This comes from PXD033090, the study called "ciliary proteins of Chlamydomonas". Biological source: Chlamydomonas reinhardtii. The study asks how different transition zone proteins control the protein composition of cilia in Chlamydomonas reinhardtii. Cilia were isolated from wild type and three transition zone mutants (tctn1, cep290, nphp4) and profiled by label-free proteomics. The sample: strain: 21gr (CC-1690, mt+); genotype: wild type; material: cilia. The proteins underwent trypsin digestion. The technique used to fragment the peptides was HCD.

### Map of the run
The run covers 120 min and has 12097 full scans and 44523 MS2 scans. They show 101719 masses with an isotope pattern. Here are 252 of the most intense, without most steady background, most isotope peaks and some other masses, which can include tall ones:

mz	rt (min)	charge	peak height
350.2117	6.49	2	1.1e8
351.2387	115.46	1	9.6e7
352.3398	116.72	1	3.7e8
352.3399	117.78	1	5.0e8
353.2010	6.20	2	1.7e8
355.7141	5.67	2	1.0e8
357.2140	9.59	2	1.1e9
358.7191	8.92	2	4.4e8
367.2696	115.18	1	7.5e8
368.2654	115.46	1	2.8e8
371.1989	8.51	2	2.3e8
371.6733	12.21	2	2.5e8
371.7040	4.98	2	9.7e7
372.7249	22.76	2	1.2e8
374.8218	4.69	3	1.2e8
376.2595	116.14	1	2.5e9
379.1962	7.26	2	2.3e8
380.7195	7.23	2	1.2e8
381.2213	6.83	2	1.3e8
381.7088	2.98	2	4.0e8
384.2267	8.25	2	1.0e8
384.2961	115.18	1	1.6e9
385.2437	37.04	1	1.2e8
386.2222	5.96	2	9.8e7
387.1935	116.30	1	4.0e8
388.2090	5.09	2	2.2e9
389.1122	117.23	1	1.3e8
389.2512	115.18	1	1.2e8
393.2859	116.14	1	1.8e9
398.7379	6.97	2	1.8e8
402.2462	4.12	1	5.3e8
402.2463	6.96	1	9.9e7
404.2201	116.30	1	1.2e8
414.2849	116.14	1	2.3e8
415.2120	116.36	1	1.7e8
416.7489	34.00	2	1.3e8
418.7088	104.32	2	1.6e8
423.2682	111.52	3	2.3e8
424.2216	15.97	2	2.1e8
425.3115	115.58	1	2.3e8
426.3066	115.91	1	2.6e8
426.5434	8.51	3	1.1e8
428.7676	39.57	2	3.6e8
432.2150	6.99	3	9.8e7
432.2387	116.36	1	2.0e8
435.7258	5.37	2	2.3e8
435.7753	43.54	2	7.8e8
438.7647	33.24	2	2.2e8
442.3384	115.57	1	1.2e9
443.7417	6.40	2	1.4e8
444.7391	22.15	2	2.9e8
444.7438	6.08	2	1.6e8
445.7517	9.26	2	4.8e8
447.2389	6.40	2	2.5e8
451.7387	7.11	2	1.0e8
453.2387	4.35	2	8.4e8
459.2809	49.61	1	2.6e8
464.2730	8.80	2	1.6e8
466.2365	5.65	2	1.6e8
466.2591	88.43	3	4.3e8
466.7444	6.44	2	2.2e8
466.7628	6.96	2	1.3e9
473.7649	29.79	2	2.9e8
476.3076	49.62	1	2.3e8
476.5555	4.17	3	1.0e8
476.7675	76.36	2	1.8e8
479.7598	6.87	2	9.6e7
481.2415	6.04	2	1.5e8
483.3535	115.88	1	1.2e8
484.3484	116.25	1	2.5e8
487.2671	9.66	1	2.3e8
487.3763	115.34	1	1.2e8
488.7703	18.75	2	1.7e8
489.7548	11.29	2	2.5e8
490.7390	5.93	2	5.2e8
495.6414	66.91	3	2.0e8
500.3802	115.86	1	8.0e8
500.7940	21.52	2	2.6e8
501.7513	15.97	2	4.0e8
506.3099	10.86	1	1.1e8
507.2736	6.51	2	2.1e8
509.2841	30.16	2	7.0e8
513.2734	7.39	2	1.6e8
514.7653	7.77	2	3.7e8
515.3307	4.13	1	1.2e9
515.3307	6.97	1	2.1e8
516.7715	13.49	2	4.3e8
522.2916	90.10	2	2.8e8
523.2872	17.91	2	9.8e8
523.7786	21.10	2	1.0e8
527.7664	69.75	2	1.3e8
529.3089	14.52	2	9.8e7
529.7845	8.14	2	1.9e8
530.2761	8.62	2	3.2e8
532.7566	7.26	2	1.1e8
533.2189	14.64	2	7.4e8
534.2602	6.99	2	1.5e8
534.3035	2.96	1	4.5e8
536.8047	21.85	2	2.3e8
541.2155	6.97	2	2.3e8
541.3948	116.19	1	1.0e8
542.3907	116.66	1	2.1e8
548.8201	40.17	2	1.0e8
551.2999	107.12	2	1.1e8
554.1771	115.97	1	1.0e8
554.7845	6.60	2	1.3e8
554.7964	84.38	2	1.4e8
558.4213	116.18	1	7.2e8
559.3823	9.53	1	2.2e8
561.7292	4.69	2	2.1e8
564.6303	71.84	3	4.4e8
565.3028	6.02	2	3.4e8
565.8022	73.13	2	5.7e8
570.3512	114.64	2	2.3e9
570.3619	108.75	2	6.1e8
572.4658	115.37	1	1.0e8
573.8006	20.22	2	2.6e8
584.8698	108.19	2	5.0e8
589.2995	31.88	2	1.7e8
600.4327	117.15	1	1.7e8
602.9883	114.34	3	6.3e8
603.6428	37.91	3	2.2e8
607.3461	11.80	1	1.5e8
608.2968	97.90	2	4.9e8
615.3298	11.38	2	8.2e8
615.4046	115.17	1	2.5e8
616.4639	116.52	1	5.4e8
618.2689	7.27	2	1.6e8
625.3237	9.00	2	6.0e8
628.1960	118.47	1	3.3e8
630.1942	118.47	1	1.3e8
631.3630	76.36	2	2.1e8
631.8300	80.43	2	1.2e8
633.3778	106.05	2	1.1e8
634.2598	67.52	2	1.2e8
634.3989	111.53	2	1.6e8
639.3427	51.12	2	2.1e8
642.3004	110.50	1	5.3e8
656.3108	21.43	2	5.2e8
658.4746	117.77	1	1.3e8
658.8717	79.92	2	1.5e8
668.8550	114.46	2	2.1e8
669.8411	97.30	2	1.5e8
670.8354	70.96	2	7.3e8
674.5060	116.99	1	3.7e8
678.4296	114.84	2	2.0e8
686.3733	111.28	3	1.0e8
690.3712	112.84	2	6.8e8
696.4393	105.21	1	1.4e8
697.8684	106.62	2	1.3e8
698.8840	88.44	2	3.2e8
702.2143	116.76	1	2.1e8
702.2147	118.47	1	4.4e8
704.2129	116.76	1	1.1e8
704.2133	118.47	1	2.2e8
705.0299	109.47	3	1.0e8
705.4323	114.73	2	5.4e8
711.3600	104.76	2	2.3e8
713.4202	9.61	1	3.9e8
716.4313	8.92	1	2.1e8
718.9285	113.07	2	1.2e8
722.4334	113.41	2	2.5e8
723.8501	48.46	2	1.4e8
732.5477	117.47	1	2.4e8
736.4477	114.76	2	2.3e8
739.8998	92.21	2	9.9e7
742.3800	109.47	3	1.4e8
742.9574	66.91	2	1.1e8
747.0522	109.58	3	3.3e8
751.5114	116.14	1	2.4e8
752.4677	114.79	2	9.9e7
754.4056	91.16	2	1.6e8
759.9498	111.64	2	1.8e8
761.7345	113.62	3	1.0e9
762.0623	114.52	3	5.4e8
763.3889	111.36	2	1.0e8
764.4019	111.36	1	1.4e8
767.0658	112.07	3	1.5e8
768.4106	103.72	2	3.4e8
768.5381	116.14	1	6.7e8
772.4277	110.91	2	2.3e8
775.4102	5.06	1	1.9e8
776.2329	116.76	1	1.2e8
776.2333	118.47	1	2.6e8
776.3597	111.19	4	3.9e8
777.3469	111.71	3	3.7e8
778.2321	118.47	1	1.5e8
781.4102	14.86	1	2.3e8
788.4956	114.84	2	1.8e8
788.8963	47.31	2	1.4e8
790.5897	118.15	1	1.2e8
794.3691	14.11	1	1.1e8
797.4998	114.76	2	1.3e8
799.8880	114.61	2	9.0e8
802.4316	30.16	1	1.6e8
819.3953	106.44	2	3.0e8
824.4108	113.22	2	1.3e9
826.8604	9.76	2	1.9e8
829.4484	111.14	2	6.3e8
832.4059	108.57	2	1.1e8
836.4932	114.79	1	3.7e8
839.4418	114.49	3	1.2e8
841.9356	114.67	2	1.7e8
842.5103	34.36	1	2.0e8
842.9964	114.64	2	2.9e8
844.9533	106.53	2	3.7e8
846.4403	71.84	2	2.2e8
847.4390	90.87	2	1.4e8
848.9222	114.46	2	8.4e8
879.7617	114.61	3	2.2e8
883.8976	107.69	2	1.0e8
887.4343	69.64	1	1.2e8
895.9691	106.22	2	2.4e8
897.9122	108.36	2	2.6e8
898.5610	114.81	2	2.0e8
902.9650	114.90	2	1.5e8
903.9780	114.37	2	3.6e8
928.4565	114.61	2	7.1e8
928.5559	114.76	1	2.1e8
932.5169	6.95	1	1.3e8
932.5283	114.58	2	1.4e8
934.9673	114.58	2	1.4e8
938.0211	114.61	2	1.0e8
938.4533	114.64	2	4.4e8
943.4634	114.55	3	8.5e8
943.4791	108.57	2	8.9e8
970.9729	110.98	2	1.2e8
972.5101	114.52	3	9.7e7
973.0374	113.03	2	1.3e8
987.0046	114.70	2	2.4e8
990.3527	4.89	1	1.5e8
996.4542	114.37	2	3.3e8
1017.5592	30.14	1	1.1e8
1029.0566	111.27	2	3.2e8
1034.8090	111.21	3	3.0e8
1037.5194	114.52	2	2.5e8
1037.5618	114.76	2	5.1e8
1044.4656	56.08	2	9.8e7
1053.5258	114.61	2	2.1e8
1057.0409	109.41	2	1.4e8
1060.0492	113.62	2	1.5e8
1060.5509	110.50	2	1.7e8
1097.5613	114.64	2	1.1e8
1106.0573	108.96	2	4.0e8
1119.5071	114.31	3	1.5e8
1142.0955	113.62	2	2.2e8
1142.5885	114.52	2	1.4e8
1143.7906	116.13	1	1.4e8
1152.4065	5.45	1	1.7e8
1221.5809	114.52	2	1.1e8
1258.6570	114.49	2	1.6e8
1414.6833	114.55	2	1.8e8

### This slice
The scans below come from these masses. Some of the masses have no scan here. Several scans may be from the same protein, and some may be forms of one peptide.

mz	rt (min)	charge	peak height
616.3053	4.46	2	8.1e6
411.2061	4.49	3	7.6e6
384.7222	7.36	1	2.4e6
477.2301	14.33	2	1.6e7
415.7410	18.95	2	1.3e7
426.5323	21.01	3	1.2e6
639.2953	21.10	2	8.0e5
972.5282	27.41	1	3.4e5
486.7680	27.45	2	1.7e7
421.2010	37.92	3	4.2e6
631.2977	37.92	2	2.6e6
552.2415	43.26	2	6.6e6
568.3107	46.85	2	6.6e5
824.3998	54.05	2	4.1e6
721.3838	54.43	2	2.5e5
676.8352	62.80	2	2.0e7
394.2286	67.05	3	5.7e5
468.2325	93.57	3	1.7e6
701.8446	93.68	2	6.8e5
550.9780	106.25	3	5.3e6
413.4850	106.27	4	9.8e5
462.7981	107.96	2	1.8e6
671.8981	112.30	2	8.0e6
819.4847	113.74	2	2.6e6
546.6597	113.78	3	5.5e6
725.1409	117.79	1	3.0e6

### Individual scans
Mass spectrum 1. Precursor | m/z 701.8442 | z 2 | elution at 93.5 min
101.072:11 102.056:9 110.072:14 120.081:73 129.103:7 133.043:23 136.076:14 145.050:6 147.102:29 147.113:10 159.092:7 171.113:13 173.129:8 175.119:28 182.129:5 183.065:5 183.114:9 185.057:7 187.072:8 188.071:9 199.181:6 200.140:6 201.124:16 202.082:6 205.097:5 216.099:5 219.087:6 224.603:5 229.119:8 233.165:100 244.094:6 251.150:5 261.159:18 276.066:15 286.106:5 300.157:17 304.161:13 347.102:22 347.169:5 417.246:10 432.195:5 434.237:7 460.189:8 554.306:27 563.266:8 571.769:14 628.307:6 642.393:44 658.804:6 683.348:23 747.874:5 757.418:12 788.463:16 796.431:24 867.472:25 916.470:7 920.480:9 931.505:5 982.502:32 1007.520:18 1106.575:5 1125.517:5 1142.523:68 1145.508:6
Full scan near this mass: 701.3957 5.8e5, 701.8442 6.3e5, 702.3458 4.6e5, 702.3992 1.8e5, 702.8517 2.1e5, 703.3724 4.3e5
Leading candidate: FIC[Carbamidomethyl]DALEHIER
Assignment confidence: confident, 99%
Alternatives: none
Fragment assignments: 175.119 (y1), 304.161 (y2), 417.246 (y3), 554.306 (y4), 683.348 (y5), 796.431 (y6), 867.472 (y7), 434.237 (y7++), 982.502 (y8), 1142.523 (y9), 571.769 (y9++), 628.307 (y10++), 261.159 (b2), 1125.517 (y9-NH3), 233.165 (a2), 187.072 (int(DA)), 251.150 (int(HI)), 276.066 (int(C[Carbamidomethyl]D)), 300.157 (int(DAL)), 347.102 (int(C[Carbamidomethyl]DA)), 460.189 (int(IC[Carbamidomethyl]DA)), 102.056 (imm(E)), 110.072 (imm(H)), 120.081 (imm(F)), 133.043 (imm(C(cam)))

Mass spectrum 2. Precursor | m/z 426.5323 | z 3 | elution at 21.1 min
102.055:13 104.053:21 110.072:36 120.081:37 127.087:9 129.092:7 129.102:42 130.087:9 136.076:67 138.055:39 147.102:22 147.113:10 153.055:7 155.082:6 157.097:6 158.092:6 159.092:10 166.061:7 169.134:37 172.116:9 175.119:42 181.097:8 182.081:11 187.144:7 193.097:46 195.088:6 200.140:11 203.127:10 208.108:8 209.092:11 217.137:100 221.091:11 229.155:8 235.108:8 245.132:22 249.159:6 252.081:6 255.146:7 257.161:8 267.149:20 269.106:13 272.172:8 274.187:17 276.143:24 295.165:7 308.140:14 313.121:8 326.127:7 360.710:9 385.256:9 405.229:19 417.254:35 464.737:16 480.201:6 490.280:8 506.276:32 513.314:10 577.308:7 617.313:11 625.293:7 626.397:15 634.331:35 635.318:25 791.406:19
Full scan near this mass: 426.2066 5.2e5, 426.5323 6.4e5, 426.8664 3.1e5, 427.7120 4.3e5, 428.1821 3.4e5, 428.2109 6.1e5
Leading candidate: AMM[Oxidation]HGVETMVR
Assignment confidence: leaning, 65%
Alternatives: AM[Oxidation]MHGVETMVR - doubtful, 35%
Fragment assignments, taking the likeliest candidate: 175.119 (y1), 274.187 (y2), 405.229 (y3), 506.276 (y4), 635.318 (y5), 791.406 (y7), 464.737 (y8++), 158.092 (y1-NH3), 257.161 (y2-NH3), 617.313 (y5-H2O), 480.201 (b5-CH4SO), 102.055 (imm(E)), 104.053 (imm(M)), 110.072 (imm(H))

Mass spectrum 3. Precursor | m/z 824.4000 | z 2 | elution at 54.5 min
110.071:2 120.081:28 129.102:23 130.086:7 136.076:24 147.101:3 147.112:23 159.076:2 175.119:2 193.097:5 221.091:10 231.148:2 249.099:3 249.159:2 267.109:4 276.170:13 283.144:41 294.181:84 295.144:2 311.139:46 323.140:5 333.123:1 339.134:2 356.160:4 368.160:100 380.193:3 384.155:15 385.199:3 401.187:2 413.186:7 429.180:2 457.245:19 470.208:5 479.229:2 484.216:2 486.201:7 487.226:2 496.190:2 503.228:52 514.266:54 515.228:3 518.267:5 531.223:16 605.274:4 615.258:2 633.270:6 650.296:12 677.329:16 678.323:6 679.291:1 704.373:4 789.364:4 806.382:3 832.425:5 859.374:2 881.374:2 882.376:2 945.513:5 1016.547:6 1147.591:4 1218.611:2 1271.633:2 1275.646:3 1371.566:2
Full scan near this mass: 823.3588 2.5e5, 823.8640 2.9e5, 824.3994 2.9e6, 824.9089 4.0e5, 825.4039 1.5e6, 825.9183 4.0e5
Leading candidate: unknown

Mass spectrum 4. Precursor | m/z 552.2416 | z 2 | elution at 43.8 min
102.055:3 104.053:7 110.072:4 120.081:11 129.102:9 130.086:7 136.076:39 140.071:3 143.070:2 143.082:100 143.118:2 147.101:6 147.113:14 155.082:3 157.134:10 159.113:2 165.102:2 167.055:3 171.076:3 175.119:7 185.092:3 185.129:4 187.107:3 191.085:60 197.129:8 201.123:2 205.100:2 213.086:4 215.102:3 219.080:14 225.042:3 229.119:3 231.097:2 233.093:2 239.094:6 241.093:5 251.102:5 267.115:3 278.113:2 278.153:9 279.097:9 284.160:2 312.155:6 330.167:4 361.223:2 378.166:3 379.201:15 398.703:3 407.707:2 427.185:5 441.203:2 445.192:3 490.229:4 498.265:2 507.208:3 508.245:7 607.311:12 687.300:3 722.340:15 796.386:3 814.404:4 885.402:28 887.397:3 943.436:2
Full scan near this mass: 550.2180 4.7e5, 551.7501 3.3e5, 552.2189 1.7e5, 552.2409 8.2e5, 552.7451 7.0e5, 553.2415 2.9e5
Leading candidate: SMYDVETMK
Assignment confidence: confident, 99%
Alternatives: none
Fragment assignments: 147.113 (y1), 278.153 (y2), 379.201 (y3), 508.245 (y4), 607.311 (y5), 722.340 (y6), 885.402 (y7), 219.080 (b2), 129.102 (y1-H2O), 130.086 (y1-NH3), 490.229 (y4-H2O), 191.085 (a2), 187.107 (int(DV-CO)), 201.123 (int(VE-CO)), 205.100 (int(TM-CO)), 213.086 (int(ET-H2O)), 215.102 (int(DV)), 229.119 (int(VE)), 231.097 (int(ET)), 233.093 (int(TM)), 251.102 (int(YD-CO)), 279.097 (int(YD)), 312.155 (int(VET-H2O)), 330.167 (int(VET)), 378.166 (int(YDV)), 445.192 (int(DVET)), 507.208 (int(YDVE)), 102.055 (imm(E)), 104.053 (imm(M)), 136.076 (imm(Y))

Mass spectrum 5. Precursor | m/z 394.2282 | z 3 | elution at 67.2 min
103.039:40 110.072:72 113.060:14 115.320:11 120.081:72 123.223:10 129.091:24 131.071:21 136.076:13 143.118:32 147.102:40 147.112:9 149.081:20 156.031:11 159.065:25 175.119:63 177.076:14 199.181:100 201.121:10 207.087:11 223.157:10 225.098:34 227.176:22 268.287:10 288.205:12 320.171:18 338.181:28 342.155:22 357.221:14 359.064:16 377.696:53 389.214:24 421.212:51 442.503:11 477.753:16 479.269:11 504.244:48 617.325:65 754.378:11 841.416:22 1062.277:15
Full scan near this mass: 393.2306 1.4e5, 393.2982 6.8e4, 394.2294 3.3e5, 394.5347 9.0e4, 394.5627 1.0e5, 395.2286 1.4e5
Leading candidate: LILSHIDVDR
Assignment confidence: confident, 99%
Alternatives: none
Fragment assignments: 175.119 (y1), 389.214 (y3), 504.244 (y4), 617.325 (y5), 754.378 (y6), 377.696 (y6++), 841.416 (y7), 421.212 (y7++), 477.753 (y8++), 227.176 (b2), 199.181 (a2), 201.121 (int(LS)), 207.087 (int(SH-H2O)), 225.098 (int(SH)), 320.171 (int(LSH-H2O)), 338.181 (int(LSH)), 110.072 (imm(H))

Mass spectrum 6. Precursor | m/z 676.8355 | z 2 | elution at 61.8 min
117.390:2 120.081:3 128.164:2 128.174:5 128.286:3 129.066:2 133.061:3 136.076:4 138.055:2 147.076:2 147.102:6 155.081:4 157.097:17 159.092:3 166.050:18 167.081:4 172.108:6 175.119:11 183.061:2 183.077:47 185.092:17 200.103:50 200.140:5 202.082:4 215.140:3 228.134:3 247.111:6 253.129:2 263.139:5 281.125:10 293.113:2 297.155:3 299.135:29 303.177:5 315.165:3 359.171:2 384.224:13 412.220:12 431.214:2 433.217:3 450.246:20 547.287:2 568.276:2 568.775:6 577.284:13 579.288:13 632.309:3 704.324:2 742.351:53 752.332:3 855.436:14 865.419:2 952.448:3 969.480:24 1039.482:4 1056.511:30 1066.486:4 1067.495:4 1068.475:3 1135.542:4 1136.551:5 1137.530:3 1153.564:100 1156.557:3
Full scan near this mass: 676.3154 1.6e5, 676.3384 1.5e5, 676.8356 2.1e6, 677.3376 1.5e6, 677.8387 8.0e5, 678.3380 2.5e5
Leading candidate: AQPSNIYEFGAR
Assignment confidence: confident, 99%
Alternatives: none
Fragment assignments: 175.119 (y1), 303.177 (y3), 450.246 (y4), 579.288 (y5), 742.351 (y6), 855.436 (y7), 969.480 (y8), 1056.511 (y9), 1153.564 (y10), 577.284 (y10++), 200.103 (b2), 297.155 (b3), 433.217 (y4-NH3), 952.448 (y8-NH3), 1039.482 (y9-NH3), 568.276 (y10-H2O++), 568.775 (y10-NH3++), 632.309 (y11-H2O++), 183.077 (b2-NH3), 172.108 (a2), 129.066 (int(GA)), 157.097 (int(PS-CO)), 167.081 (int(PS-H2O)), 185.092 (int(PS)), 200.140 (int(NI-CO)), 202.082 (int(SN)), 228.134 (int(NI)), 281.125 (int(PSN-H2O)), 293.113 (int(YE)), 299.135 (int(PSN)), 315.165 (int(SNI)), 412.220 (int(PSNI)), 704.324 (int(PSNIYE)), 120.081 (imm(F)), 136.076 (imm(Y))

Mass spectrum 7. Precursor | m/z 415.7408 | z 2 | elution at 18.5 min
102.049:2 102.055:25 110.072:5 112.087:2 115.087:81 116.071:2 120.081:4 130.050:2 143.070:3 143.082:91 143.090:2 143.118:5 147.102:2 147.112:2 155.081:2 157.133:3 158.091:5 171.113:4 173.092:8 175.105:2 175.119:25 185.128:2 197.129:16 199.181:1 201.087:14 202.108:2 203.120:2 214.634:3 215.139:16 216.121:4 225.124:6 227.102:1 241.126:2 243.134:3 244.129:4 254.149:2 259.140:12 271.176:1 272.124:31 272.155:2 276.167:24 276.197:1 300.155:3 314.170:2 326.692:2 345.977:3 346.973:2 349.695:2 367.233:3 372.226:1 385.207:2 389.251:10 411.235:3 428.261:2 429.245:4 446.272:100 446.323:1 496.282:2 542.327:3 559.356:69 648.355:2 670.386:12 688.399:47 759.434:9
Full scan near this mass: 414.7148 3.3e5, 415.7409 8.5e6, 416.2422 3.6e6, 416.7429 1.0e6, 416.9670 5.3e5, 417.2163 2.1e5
Leading candidate: AAELGLTR
Assignment confidence: confident, 99%
Alternatives: none
Fragment assignments: 175.119 (y1), 276.167 (y2), 389.251 (y3), 446.272 (y4), 559.356 (y5), 688.399 (y6), 759.434 (y7), 143.082 (b2), 272.124 (b3), 385.207 (b4), 158.091 (y1-NH3), 259.140 (y2-NH3), 372.226 (y3-NH3), 428.261 (y4-H2O), 429.245 (y4-NH3), 214.634 (y4-H2O++), 542.327 (y5-NH3), 271.176 (y5-H2O++), 670.386 (y6-H2O), 115.087 (a2), 244.129 (a3), 143.118 (int(LG-CO)), 171.113 (int(LG)), 173.092 (int(AE-CO)), 197.129 (int(LT-H2O)), 201.087 (int(AE)), 215.139 (int(LT)), 225.124 (int(EL-H2O)), 243.134 (int(EL)), 300.155 (int(ELG)), 314.170 (int(AEL)), 102.055 (imm(E)), 112.087 (imm(R-NH3))

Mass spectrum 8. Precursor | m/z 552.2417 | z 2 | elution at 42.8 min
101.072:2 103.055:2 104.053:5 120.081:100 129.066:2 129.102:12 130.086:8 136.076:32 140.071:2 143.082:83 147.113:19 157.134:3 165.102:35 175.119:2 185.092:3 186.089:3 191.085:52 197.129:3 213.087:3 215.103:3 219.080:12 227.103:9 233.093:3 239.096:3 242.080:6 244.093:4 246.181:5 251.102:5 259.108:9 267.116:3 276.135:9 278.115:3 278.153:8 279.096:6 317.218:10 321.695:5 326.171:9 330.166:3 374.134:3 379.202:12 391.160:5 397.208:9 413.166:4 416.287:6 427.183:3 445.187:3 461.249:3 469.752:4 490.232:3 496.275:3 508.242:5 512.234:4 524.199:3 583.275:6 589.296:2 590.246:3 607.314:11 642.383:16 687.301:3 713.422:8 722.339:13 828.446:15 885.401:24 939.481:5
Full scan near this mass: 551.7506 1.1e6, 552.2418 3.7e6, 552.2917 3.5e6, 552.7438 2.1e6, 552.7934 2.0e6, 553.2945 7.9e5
The same precursor as scan 4. Shared peaks include that scan's b2, y1, y2, y3, y4, y5, y6 and y7.
Leading candidate: SMYDVETMK
Assignment confidence: confident, 99%
Alternatives: none
Fragment assignments: 147.113 (y1), 278.153 (y2), 379.202 (y3), 508.242 (y4), 607.314 (y5), 722.339 (y6), 885.401 (y7), 219.080 (b2), 129.102 (y1-H2O), 130.086 (y1-NH3), 490.232 (y4-H2O), 589.296 (y5-H2O), 191.085 (a2), 330.166 (int(VET)), 104.053 (imm(M)), 136.076 (imm(Y))
Further peaks fit a co-eluting peptide: FQDAPEVAVK, charge 2, m/z 552.29; its peaks: 246.181 (y2), 276.135 (b2), 317.218 (y3), 391.160 (b3), 416.287 (y4), 642.383 (y6), 713.422 (y7), 828.446 (y8)

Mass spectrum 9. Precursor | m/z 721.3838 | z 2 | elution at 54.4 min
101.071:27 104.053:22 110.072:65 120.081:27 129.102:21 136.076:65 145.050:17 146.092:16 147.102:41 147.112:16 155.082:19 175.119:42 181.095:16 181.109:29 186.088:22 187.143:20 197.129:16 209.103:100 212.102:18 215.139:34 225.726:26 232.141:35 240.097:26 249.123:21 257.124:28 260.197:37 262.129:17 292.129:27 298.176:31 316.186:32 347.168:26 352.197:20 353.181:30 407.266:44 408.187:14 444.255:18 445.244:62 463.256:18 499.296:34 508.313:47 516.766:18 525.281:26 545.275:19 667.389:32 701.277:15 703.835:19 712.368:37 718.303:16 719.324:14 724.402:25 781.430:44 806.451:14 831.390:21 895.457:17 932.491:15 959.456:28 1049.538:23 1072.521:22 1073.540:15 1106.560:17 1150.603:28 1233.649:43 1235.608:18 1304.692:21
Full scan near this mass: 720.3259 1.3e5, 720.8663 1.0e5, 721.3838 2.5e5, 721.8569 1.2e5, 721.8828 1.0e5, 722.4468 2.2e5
Leading candidate: HAAEQVLAVYANR
Assignment confidence: fairly confident, 90%
Alternatives: none
Fragment assignments: 175.119 (y1), 806.451 (y7), 1233.649 (y11), 1304.692 (y12), 209.103 (b2), 262.129 (b3-H2O), 181.109 (a2), 712.368 (precursor-H2O++), 101.071 (imm(Q)), 110.072 (imm(H)), 136.076 (imm(Y))

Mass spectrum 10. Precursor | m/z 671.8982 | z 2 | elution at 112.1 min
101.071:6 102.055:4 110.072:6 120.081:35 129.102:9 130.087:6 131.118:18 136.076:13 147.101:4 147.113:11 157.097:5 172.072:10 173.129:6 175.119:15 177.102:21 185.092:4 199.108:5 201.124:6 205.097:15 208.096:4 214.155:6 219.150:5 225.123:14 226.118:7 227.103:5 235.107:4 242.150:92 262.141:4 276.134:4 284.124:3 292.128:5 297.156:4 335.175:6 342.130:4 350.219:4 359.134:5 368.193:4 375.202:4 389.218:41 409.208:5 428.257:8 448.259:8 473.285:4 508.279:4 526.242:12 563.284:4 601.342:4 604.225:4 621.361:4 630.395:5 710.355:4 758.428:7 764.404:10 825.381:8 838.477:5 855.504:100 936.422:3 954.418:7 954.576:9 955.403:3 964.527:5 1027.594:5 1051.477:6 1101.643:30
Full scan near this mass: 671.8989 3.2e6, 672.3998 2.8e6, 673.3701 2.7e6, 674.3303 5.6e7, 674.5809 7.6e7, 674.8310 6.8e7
Leading candidate: IQFVPQAASIIR
Assignment confidence: leaning, 80%
Alternatives: none
Fragment assignments: 175.119 (y1), 630.395 (y6), 855.504 (y8), 428.257 (y8++), 954.576 (y9), 1101.643 (y10), 242.150 (b2), 389.218 (b3), 838.477 (y8-NH3), 225.123 (b2-NH3), 214.155 (a2), 173.129 (int(SI-CO)), 201.124 (int(SI)), 226.118 (int(PQ)), 276.134 (int(QF)), 297.156 (int(PQA)), 368.193 (int(PQAA)), 375.202 (int(QFV)), 101.071 (imm(Q)), 120.081 (imm(F))

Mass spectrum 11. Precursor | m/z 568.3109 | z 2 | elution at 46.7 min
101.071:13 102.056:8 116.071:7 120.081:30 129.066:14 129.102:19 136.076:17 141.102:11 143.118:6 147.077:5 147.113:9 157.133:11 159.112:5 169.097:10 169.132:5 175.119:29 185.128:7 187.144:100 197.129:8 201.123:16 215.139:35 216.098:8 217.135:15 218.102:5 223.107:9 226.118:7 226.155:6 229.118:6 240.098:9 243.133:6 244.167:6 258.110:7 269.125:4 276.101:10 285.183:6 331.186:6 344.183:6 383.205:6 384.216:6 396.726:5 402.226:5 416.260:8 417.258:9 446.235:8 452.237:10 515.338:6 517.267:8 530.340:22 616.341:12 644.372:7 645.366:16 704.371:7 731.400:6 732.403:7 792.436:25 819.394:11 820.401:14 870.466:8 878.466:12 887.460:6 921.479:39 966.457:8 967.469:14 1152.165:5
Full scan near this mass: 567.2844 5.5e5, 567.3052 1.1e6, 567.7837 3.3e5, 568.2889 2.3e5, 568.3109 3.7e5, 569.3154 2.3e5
Leading candidate: TLEFDINKR
Assignment confidence: confident, 99%
Alternatives: none
Fragment assignments: 175.119 (y1), 417.258 (y3), 530.340 (y4), 645.366 (y5), 792.436 (y6), 396.726 (y6++), 921.479 (y7), 215.139 (b2), 344.183 (b3), 452.237 (y7-H2O++), 197.129 (b2-H2O), 187.144 (a2), 201.123 (int(DI-CO)), 229.118 (int(DI)), 243.133 (int(LE)), 102.056 (imm(E)), 120.081 (imm(F))

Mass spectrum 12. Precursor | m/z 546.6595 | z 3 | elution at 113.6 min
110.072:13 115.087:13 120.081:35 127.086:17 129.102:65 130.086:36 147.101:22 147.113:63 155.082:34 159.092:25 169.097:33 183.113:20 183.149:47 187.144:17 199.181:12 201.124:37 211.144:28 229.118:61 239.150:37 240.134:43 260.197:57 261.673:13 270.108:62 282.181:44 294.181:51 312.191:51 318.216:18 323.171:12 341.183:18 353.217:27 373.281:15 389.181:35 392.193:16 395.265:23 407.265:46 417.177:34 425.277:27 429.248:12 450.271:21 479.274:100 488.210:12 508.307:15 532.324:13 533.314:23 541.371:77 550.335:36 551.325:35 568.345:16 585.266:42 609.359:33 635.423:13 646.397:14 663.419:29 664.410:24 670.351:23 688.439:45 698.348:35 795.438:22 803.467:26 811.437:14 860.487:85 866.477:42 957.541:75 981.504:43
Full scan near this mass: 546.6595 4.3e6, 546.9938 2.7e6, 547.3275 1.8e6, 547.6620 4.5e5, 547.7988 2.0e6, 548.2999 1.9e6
Leading candidate: QKPITIPGDFPAILK
Assignment confidence: confident, 99%
Alternatives: none
Fragment assignments: 147.113 (y1), 260.197 (y2), 373.281 (y3), 187.144 (y3++), 541.371 (y5), 688.439 (y6), 803.467 (y7), 860.487 (y8), 957.541 (y9), 479.274 (y9++), 568.345 (b5), 129.102 (y1-H2O), 130.086 (y1-NH3), 239.150 (b2-H2O), 240.134 (b2-NH3), 120.081 (b2-H2O++), 169.097 (b3-NH3++), 450.271 (b4-NH3), 550.335 (b5-H2O), 663.419 (b6-H2O), 127.086 (int(PG-CO)), 155.082 (int(PG)), 183.149 (int(PI-CO)), 211.144 (int(PI)), 270.108 (int(PGD)), 282.181 (int(PAI)), 294.181 (int(PIT-H2O)), 312.191 (int(PIT)), 395.265 (int(PAIL)), 417.177 (int(PGDF)), 425.277 (int(PITI)), 429.248 (int(FPAI)), 585.266 (int(PGDFPA))

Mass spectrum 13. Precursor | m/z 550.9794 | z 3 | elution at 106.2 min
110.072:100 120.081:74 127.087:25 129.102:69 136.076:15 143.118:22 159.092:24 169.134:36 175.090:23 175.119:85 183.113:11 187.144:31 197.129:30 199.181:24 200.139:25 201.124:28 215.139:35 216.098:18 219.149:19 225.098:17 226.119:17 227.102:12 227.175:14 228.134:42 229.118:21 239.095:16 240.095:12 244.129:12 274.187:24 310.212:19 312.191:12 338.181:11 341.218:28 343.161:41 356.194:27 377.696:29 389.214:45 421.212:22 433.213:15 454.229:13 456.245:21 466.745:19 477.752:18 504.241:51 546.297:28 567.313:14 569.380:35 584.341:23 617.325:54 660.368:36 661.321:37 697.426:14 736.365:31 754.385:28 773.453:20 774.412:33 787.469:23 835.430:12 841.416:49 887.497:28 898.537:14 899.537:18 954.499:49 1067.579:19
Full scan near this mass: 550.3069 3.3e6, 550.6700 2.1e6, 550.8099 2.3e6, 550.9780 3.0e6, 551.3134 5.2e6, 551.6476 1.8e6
Relative to scan 5, this peptide measures about 470.25 Da heavier. The peaks in common include scan 5's y3, y4, y5, y6, y6++, y7, y7++ and y8++. Moved by the same mass: that scan's b2 to 697.426 (b6 here).
Leading candidate: KDINLILSHIDVDR
Assignment confidence: confident, 99%
Alternatives: none
Fragment assignments: 175.119 (y1), 389.214 (y3), 504.241 (y4), 617.325 (y5), 754.385 (y6), 377.696 (y6++), 841.416 (y7), 421.212 (y7++), 954.499 (y8), 477.752 (y8++), 1067.579 (y9), 244.129 (b2), 584.341 (b5), 697.426 (b6), 226.119 (b2-H2O), 227.102 (b2-NH3), 454.229 (b4-NH3), 567.313 (b5-NH3), 338.181 (int(LSH)), 341.218 (int(INL)), 343.161 (int(DIN)), 456.245 (int(DINL)), 110.072 (imm(H))

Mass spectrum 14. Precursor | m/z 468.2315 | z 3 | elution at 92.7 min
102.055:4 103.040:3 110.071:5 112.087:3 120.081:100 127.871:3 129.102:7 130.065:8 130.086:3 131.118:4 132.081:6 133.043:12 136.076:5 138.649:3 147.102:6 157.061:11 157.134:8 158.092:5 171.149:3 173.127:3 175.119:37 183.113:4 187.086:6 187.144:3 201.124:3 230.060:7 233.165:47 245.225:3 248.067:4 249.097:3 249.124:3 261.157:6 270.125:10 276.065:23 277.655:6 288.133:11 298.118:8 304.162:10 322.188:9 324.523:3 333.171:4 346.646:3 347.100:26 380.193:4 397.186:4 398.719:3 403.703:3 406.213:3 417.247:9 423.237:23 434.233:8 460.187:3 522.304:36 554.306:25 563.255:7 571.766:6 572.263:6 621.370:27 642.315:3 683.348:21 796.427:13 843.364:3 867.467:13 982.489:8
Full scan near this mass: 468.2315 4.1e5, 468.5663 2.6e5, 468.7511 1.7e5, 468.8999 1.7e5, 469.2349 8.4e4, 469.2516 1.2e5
Same neutral mass as scan 1, in a different charge state. The peaks in common include that scan's y3, y4, y5, y6, y7, y7++, y8 and y9++.
Leading candidate: FIC[Carbamidomethyl]DALEHIER
Assignment confidence: confident, 99%
Alternatives: none
Fragment assignments: 175.119 (y1), 304.162 (y2), 417.247 (y3), 554.306 (y4), 277.655 (y4++), 683.348 (y5), 796.427 (y6), 398.719 (y6++), 867.467 (y7), 434.233 (y7++), 982.489 (y8), 571.766 (y9++), 261.157 (b2), 158.092 (y1-NH3), 333.171 (y5-H2O++), 563.255 (y9-NH3++), 233.165 (a2), 276.065 (int(C[Carbamidomethyl]D)), 347.100 (int(C[Carbamidomethyl]DA)), 380.193 (int(LEH)), 460.187 (int(IC[Carbamidomethyl]DA)), 102.055 (imm(E)), 110.071 (imm(H)), 112.087 (imm(R-NH3)), 120.081 (imm(F)), 133.043 (imm(C(cam))), 572.263 (y9++ iso1)

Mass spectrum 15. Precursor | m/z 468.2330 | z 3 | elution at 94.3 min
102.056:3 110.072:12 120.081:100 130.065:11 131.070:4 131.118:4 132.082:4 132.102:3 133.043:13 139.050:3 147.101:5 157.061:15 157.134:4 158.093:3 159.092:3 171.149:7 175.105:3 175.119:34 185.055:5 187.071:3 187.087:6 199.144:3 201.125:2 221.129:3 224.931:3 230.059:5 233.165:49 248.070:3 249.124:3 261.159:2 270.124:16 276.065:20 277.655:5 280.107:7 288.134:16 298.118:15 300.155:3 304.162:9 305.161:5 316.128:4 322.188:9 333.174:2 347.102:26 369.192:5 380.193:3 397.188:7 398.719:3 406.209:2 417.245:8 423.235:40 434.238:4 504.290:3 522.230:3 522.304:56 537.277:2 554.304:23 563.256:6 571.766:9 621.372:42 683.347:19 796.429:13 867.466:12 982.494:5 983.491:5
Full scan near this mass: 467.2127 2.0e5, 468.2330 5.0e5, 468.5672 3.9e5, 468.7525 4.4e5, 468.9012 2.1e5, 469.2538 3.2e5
The same neutral mass as scan 1, at another charge. Shared peaks include scan 1's y3, y4, y5, y6, y7, y7++, y8 and y9++.
Leading candidate: FIC[Carbamidomethyl]DALEHIER
Assignment confidence: confident, 99%
Alternatives: none
Fragment assignments: 175.119 (y1), 304.162 (y2), 417.245 (y3), 554.304 (y4), 277.655 (y4++), 683.347 (y5), 796.429 (y6), 398.719 (y6++), 867.466 (y7), 434.238 (y7++), 982.494 (y8), 571.766 (y9++), 261.159 (b2), 158.093 (y1-NH3), 537.277 (y4-NH3), 333.174 (y5-H2O++), 563.256 (y9-NH3++), 233.165 (a2), 187.071 (int(DA)), 248.070 (int(C[Carbamidomethyl]D-CO)), 276.065 (int(C[Carbamidomethyl]D)), 300.155 (int(DAL)), 347.102 (int(C[Carbamidomethyl]DA)), 380.193 (int(LEH)), 102.056 (imm(E)), 110.072 (imm(H)), 120.081 (imm(F)), 133.043 (imm(C(cam))), 983.491 (y8 iso1)

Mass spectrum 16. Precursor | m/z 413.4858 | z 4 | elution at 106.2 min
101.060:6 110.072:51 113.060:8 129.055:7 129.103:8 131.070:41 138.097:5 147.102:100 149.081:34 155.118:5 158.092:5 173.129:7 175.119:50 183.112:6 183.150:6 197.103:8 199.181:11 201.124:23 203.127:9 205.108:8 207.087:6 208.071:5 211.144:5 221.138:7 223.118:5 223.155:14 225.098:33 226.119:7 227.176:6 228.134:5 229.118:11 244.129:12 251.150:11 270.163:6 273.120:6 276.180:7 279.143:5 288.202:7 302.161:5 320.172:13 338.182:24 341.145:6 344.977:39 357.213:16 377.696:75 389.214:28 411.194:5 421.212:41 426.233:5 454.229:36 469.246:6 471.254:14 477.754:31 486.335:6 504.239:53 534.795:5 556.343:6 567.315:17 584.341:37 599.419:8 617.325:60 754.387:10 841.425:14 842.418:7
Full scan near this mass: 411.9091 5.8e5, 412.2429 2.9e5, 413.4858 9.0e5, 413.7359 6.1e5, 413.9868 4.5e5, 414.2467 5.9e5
The same neutral mass as scan 13, at another charge and at about the same time. Shared peaks include that scan's y1, y3, y4, y5, y6, y6++, y7++ and y8++.
Leading candidate: KDINLILSHIDVDR
Assignment confidence: confident, 99%
Alternatives: none
Fragment assignments: 175.119 (y1), 389.214 (y3), 504.239 (y4), 617.325 (y5), 754.387 (y6), 377.696 (y6++), 421.212 (y7++), 477.754 (y8++), 244.129 (b2), 357.213 (b3), 471.254 (b4), 584.341 (b5), 158.092 (y1-NH3), 273.120 (y2-NH3), 469.246 (y8-NH3++), 226.119 (b2-H2O), 454.229 (b4-NH3), 567.315 (b5-NH3), 556.343 (a5), 173.129 (int(LS-CO)), 183.112 (int(LS-H2O)), 197.103 (int(SH-CO)), 199.181 (int(LI-CO)), 201.124 (int(LS)), 207.087 (int(SH-H2O)), 223.155 (int(HI-CO)), 225.098 (int(SH)), 227.176 (int(LI)), 228.134 (int(IN)), 229.118 (int(DI)), 251.150 (int(HI)), 320.172 (int(LSH-H2O)), 338.182 (int(LSH)), 110.072 (imm(H))

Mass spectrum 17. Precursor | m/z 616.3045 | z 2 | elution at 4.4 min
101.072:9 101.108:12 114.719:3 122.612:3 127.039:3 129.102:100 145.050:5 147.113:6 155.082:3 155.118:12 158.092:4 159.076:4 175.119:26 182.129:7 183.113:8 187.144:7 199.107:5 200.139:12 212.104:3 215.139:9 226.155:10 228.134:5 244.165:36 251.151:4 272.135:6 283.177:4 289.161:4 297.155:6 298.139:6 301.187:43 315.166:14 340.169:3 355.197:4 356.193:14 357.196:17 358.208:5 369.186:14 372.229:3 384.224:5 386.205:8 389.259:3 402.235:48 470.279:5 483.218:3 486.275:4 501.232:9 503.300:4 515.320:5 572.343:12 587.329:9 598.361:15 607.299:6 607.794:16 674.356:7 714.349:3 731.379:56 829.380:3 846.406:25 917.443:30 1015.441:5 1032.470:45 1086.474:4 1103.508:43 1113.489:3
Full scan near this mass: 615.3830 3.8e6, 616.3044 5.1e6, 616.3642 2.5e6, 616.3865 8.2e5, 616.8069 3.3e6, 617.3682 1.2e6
Leading candidate: KADADGSGQLNR
Assignment confidence: confident, 99%
Alternatives: none
Fragment assignments: 175.119 (y1), 289.161 (y2), 587.329 (y5), 674.356 (y6), 731.379 (y7), 846.406 (y8), 917.443 (y9), 1032.470 (y10), 1103.508 (y11), 200.139 (b2), 315.166 (b3), 386.205 (b4), 501.232 (b5), 158.092 (y1-NH3), 272.135 (y2-NH3), 714.349 (y7-NH3), 829.380 (y8-NH3), 1015.441 (y10-NH3), 1086.474 (y11-NH3), 182.129 (b2-H2O), 183.113 (b2-NH3), 297.155 (b3-H2O), 298.139 (b3-NH3), 483.218 (b5-H2O), 101.108 (a1), 358.208 (a4), 607.299 (precursor-H2O++), 607.794 (precursor-NH3++), 228.134 (int(LN)), 356.193 (int(QLN)), 101.072 (imm(Q))

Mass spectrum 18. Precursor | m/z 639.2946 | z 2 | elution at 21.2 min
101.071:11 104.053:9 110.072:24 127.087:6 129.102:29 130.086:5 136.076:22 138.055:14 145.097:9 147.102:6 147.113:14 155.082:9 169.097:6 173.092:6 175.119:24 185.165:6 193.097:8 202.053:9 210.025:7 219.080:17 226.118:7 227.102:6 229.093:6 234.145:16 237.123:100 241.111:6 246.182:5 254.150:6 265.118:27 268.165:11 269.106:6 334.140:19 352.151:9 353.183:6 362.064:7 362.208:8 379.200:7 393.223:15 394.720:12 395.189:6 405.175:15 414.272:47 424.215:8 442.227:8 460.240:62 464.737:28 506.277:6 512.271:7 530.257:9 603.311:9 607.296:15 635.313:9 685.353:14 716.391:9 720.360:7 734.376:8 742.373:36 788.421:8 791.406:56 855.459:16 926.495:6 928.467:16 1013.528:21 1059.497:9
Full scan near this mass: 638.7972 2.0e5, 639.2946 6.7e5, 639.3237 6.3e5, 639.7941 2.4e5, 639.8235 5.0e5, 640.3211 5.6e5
Leading candidate: AM[Oxidation]MHGVETMVR
Assignment confidence: confident, 99%
Alternatives: none
Fragment assignments: 175.119 (y1), 506.277 (y4), 635.313 (y5), 734.376 (y6), 791.406 (y7), 928.467 (y8), 464.737 (y8++), 1059.497 (y9), 530.257 (y9++), 219.080 (b2), 155.082 (b2-CH4SO), 607.296 (precursor-CH4SO++), 104.053 (imm(M)), 110.072 (imm(H))
Further peaks fit a co-eluting peptide: TYSAIGPQPESK, charge 2, m/z 639.32; its peaks: 147.113 (y1), 234.145 (y2), 265.118 (b2), 352.151 (b3), 460.240 (y4), 685.353 (y6), 742.373 (y7), 855.459 (y8), 926.495 (y9), 1013.528 (y10)

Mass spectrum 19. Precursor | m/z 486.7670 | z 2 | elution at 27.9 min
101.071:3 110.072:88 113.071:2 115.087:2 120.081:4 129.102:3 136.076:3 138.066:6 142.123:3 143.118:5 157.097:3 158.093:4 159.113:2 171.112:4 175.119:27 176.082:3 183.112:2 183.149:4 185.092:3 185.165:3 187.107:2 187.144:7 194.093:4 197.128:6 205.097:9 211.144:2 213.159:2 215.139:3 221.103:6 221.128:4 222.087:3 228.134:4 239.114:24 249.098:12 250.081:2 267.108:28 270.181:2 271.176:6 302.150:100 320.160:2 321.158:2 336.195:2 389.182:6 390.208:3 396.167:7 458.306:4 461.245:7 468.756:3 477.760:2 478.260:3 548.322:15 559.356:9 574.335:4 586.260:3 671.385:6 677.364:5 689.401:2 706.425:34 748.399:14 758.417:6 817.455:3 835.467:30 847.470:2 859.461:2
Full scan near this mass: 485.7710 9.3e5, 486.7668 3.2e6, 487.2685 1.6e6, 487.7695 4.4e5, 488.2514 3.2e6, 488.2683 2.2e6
Leading candidate: HEFTAVLR
Assignment confidence: confident, 99%
Alternatives: none
Fragment assignments: 175.119 (y1), 458.306 (y4), 559.356 (y5), 706.425 (y6), 835.467 (y7), 267.108 (b2), 586.260 (b5), 158.093 (y1-NH3), 271.176 (y2-NH3), 689.401 (y6-NH3), 817.455 (y7-H2O), 249.098 (b2-H2O), 396.167 (b3-H2O), 239.114 (a2), 477.760 (precursor-H2O++), 143.118 (int(AV-CO)), 171.112 (int(AV)), 185.165 (int(VL-CO)), 213.159 (int(VL)), 302.150 (int(FTA-H2O)), 320.160 (int(FTA)), 110.072 (imm(H)), 120.081 (imm(F))

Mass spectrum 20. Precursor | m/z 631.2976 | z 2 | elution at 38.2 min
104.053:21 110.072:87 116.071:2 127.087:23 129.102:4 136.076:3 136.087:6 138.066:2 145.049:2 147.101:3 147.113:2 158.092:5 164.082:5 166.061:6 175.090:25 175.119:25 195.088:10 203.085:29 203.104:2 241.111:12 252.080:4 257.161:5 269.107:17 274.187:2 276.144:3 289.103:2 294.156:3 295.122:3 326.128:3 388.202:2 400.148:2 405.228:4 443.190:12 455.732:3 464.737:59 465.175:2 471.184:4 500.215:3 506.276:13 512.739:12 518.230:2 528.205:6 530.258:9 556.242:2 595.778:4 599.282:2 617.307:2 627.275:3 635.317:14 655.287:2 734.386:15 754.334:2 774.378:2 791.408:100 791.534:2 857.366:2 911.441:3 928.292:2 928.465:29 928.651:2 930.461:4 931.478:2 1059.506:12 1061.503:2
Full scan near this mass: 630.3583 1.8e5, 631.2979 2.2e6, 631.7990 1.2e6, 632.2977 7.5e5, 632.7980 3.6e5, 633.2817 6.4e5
Compared with scan 18, this peptide measures about 15.99 Da lighter. Recurring here: that scan's y4, y5, y6, y7, y8, y8++, y9 and y9++. Moved by the same mass: scan 18's b2 to 203.085.
Leading candidate: AMMHGVETMVR
Assignment confidence: confident, 99%
Alternatives: none
Fragment assignments: 175.119 (y1), 274.187 (y2), 405.228 (y3), 506.276 (y4), 635.317 (y5), 734.386 (y6), 791.408 (y7), 928.465 (y8), 464.737 (y8++), 1059.506 (y9), 530.258 (y9++), 595.778 (y10++), 203.085 (b2), 471.184 (b4), 528.205 (b5), 627.275 (b6), 857.366 (b8), 158.092 (y1-NH3), 257.161 (y2-NH3), 388.202 (y3-NH3), 617.307 (y5-H2O), 774.378 (y7-NH3), 911.441 (y8-NH3), 455.732 (y8-H2O++), 175.090 (a2), 443.190 (a4), 599.282 (a6), 195.088 (int(HG)), 241.111 (int(MH-CO)), 269.107 (int(MH)), 294.156 (int(HGV)), 326.128 (int(MHG)), 400.148 (int(MMH)), 104.053 (imm(M)), 110.072 (imm(H))

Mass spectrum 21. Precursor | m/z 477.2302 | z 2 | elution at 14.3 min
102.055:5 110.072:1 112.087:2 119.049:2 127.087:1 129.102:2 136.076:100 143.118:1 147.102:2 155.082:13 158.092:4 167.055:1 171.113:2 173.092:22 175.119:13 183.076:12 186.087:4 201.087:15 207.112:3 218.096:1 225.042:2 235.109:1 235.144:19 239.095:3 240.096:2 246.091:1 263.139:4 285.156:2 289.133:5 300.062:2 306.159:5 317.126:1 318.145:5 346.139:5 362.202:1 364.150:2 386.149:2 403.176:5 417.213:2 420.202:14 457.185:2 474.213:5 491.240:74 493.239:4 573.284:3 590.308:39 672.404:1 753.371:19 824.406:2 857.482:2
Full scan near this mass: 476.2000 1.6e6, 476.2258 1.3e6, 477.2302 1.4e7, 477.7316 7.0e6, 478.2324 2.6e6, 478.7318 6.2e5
Leading candidate: EAYVANMR
Assignment confidence: confident, 99%
Alternatives: none
Fragment assignments: 175.119 (y1), 306.159 (y2), 420.202 (y3), 491.240 (y4), 590.308 (y5), 753.371 (y6), 824.406 (y7), 201.087 (b2), 364.150 (b3), 158.092 (y1-NH3), 289.133 (y2-NH3), 403.176 (y3-NH3), 474.213 (y4-NH3), 573.284 (y5-NH3), 183.076 (b2-H2O), 346.139 (b3-H2O), 102.055 (a1), 173.092 (a2), 143.118 (int(VA-CO)), 171.113 (int(VA)), 186.087 (int(AN)), 207.112 (int(AY-CO)), 218.096 (int(NM-CO)), 235.109 (int(AY)), 235.144 (int(YV-CO)), 246.091 (int(NM)), 263.139 (int(YV)), 285.156 (int(VAN)), 317.126 (int(ANM)), 112.087 (imm(R-NH3)), 136.076 (imm(Y))

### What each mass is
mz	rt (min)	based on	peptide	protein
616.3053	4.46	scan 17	KADADGSGQLNR	EF-hand domain-containing protein (A0A2K3DL29)
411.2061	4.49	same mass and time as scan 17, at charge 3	KADADGSGQLNR	EF-hand domain-containing protein (A0A2K3DL29)
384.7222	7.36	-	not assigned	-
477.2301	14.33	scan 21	EAYVANMR	EF-hand domain-containing protein (A0A2K3DL29)
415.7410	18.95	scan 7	AAELGLTR	EF-hand domain-containing protein (A0A2K3DL29)
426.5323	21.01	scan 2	AMM[Oxidation]HGVETMVR (site uncertain)	EF-hand domain-containing protein (A0A2K3DL29)
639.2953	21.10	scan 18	AM[Oxidation]MHGVETMVR	EF-hand domain-containing protein (A0A2K3DL29)
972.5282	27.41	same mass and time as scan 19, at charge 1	HEFTAVLR	EF-hand domain-containing protein (A0A2K3DL29)
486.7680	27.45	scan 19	HEFTAVLR	EF-hand domain-containing protein (A0A2K3DL29)
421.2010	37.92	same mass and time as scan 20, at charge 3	AMMHGVETMVR	EF-hand domain-containing protein (A0A2K3DL29)
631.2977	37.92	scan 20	AMMHGVETMVR	EF-hand domain-containing protein (A0A2K3DL29)
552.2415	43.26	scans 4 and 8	SMYDVETMK	EF-hand domain-containing protein (A0A2K3DL29)
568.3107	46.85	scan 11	TLEFDINKR	Uncharacterized protein (A8J7T3)
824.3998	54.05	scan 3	not assigned	-
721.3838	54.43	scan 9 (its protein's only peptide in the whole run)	HAAEQVLAVYANR	Uncharacterized protein (A0A2K3DY60) (rests on one peptide)
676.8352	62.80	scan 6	AQPSNIYEFGAR	EF-hand domain-containing protein (A0A2K3DL29)
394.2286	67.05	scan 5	LILSHIDVDR	EF-hand domain-containing protein (A0A2K3DL29)
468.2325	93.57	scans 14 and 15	FIC[Carbamidomethyl]DALEHIER	EF-hand domain-containing protein (A0A2K3DL29)
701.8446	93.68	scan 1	FIC[Carbamidomethyl]DALEHIER	EF-hand domain-containing protein (A0A2K3DL29)
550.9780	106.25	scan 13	KDINLILSHIDVDR	EF-hand domain-containing protein (A0A2K3DL29)
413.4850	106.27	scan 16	KDINLILSHIDVDR	EF-hand domain-containing protein (A0A2K3DL29)
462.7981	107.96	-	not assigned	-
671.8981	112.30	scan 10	IQFVPQAASIIR (uncertain)	EF-hand domain-containing protein (A0A2K3DL29), if the peptide is right
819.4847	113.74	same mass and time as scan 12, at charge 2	QKPITIPGDFPAILK	EF-hand domain-containing protein (A0A2K3DL29)
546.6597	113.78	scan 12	QKPITIPGDFPAILK	EF-hand domain-containing protein (A0A2K3DL29)
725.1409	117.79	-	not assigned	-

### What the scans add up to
- Scans 1, 2, 4, 5, 6, 7, 8, 12, 13, 14, 15, 16, 17, 18, 19, 20 and 21: 11 peptides of EF-hand domain-containing protein (CHLRE_07g347050v5, A0A2K3DL29). These scans cover residues 6-20, 29-40, 115-122, 172-182, 208-219, 228-249, 359-367 and 463-481 of its 500 residues. Scan 10 may belong here too.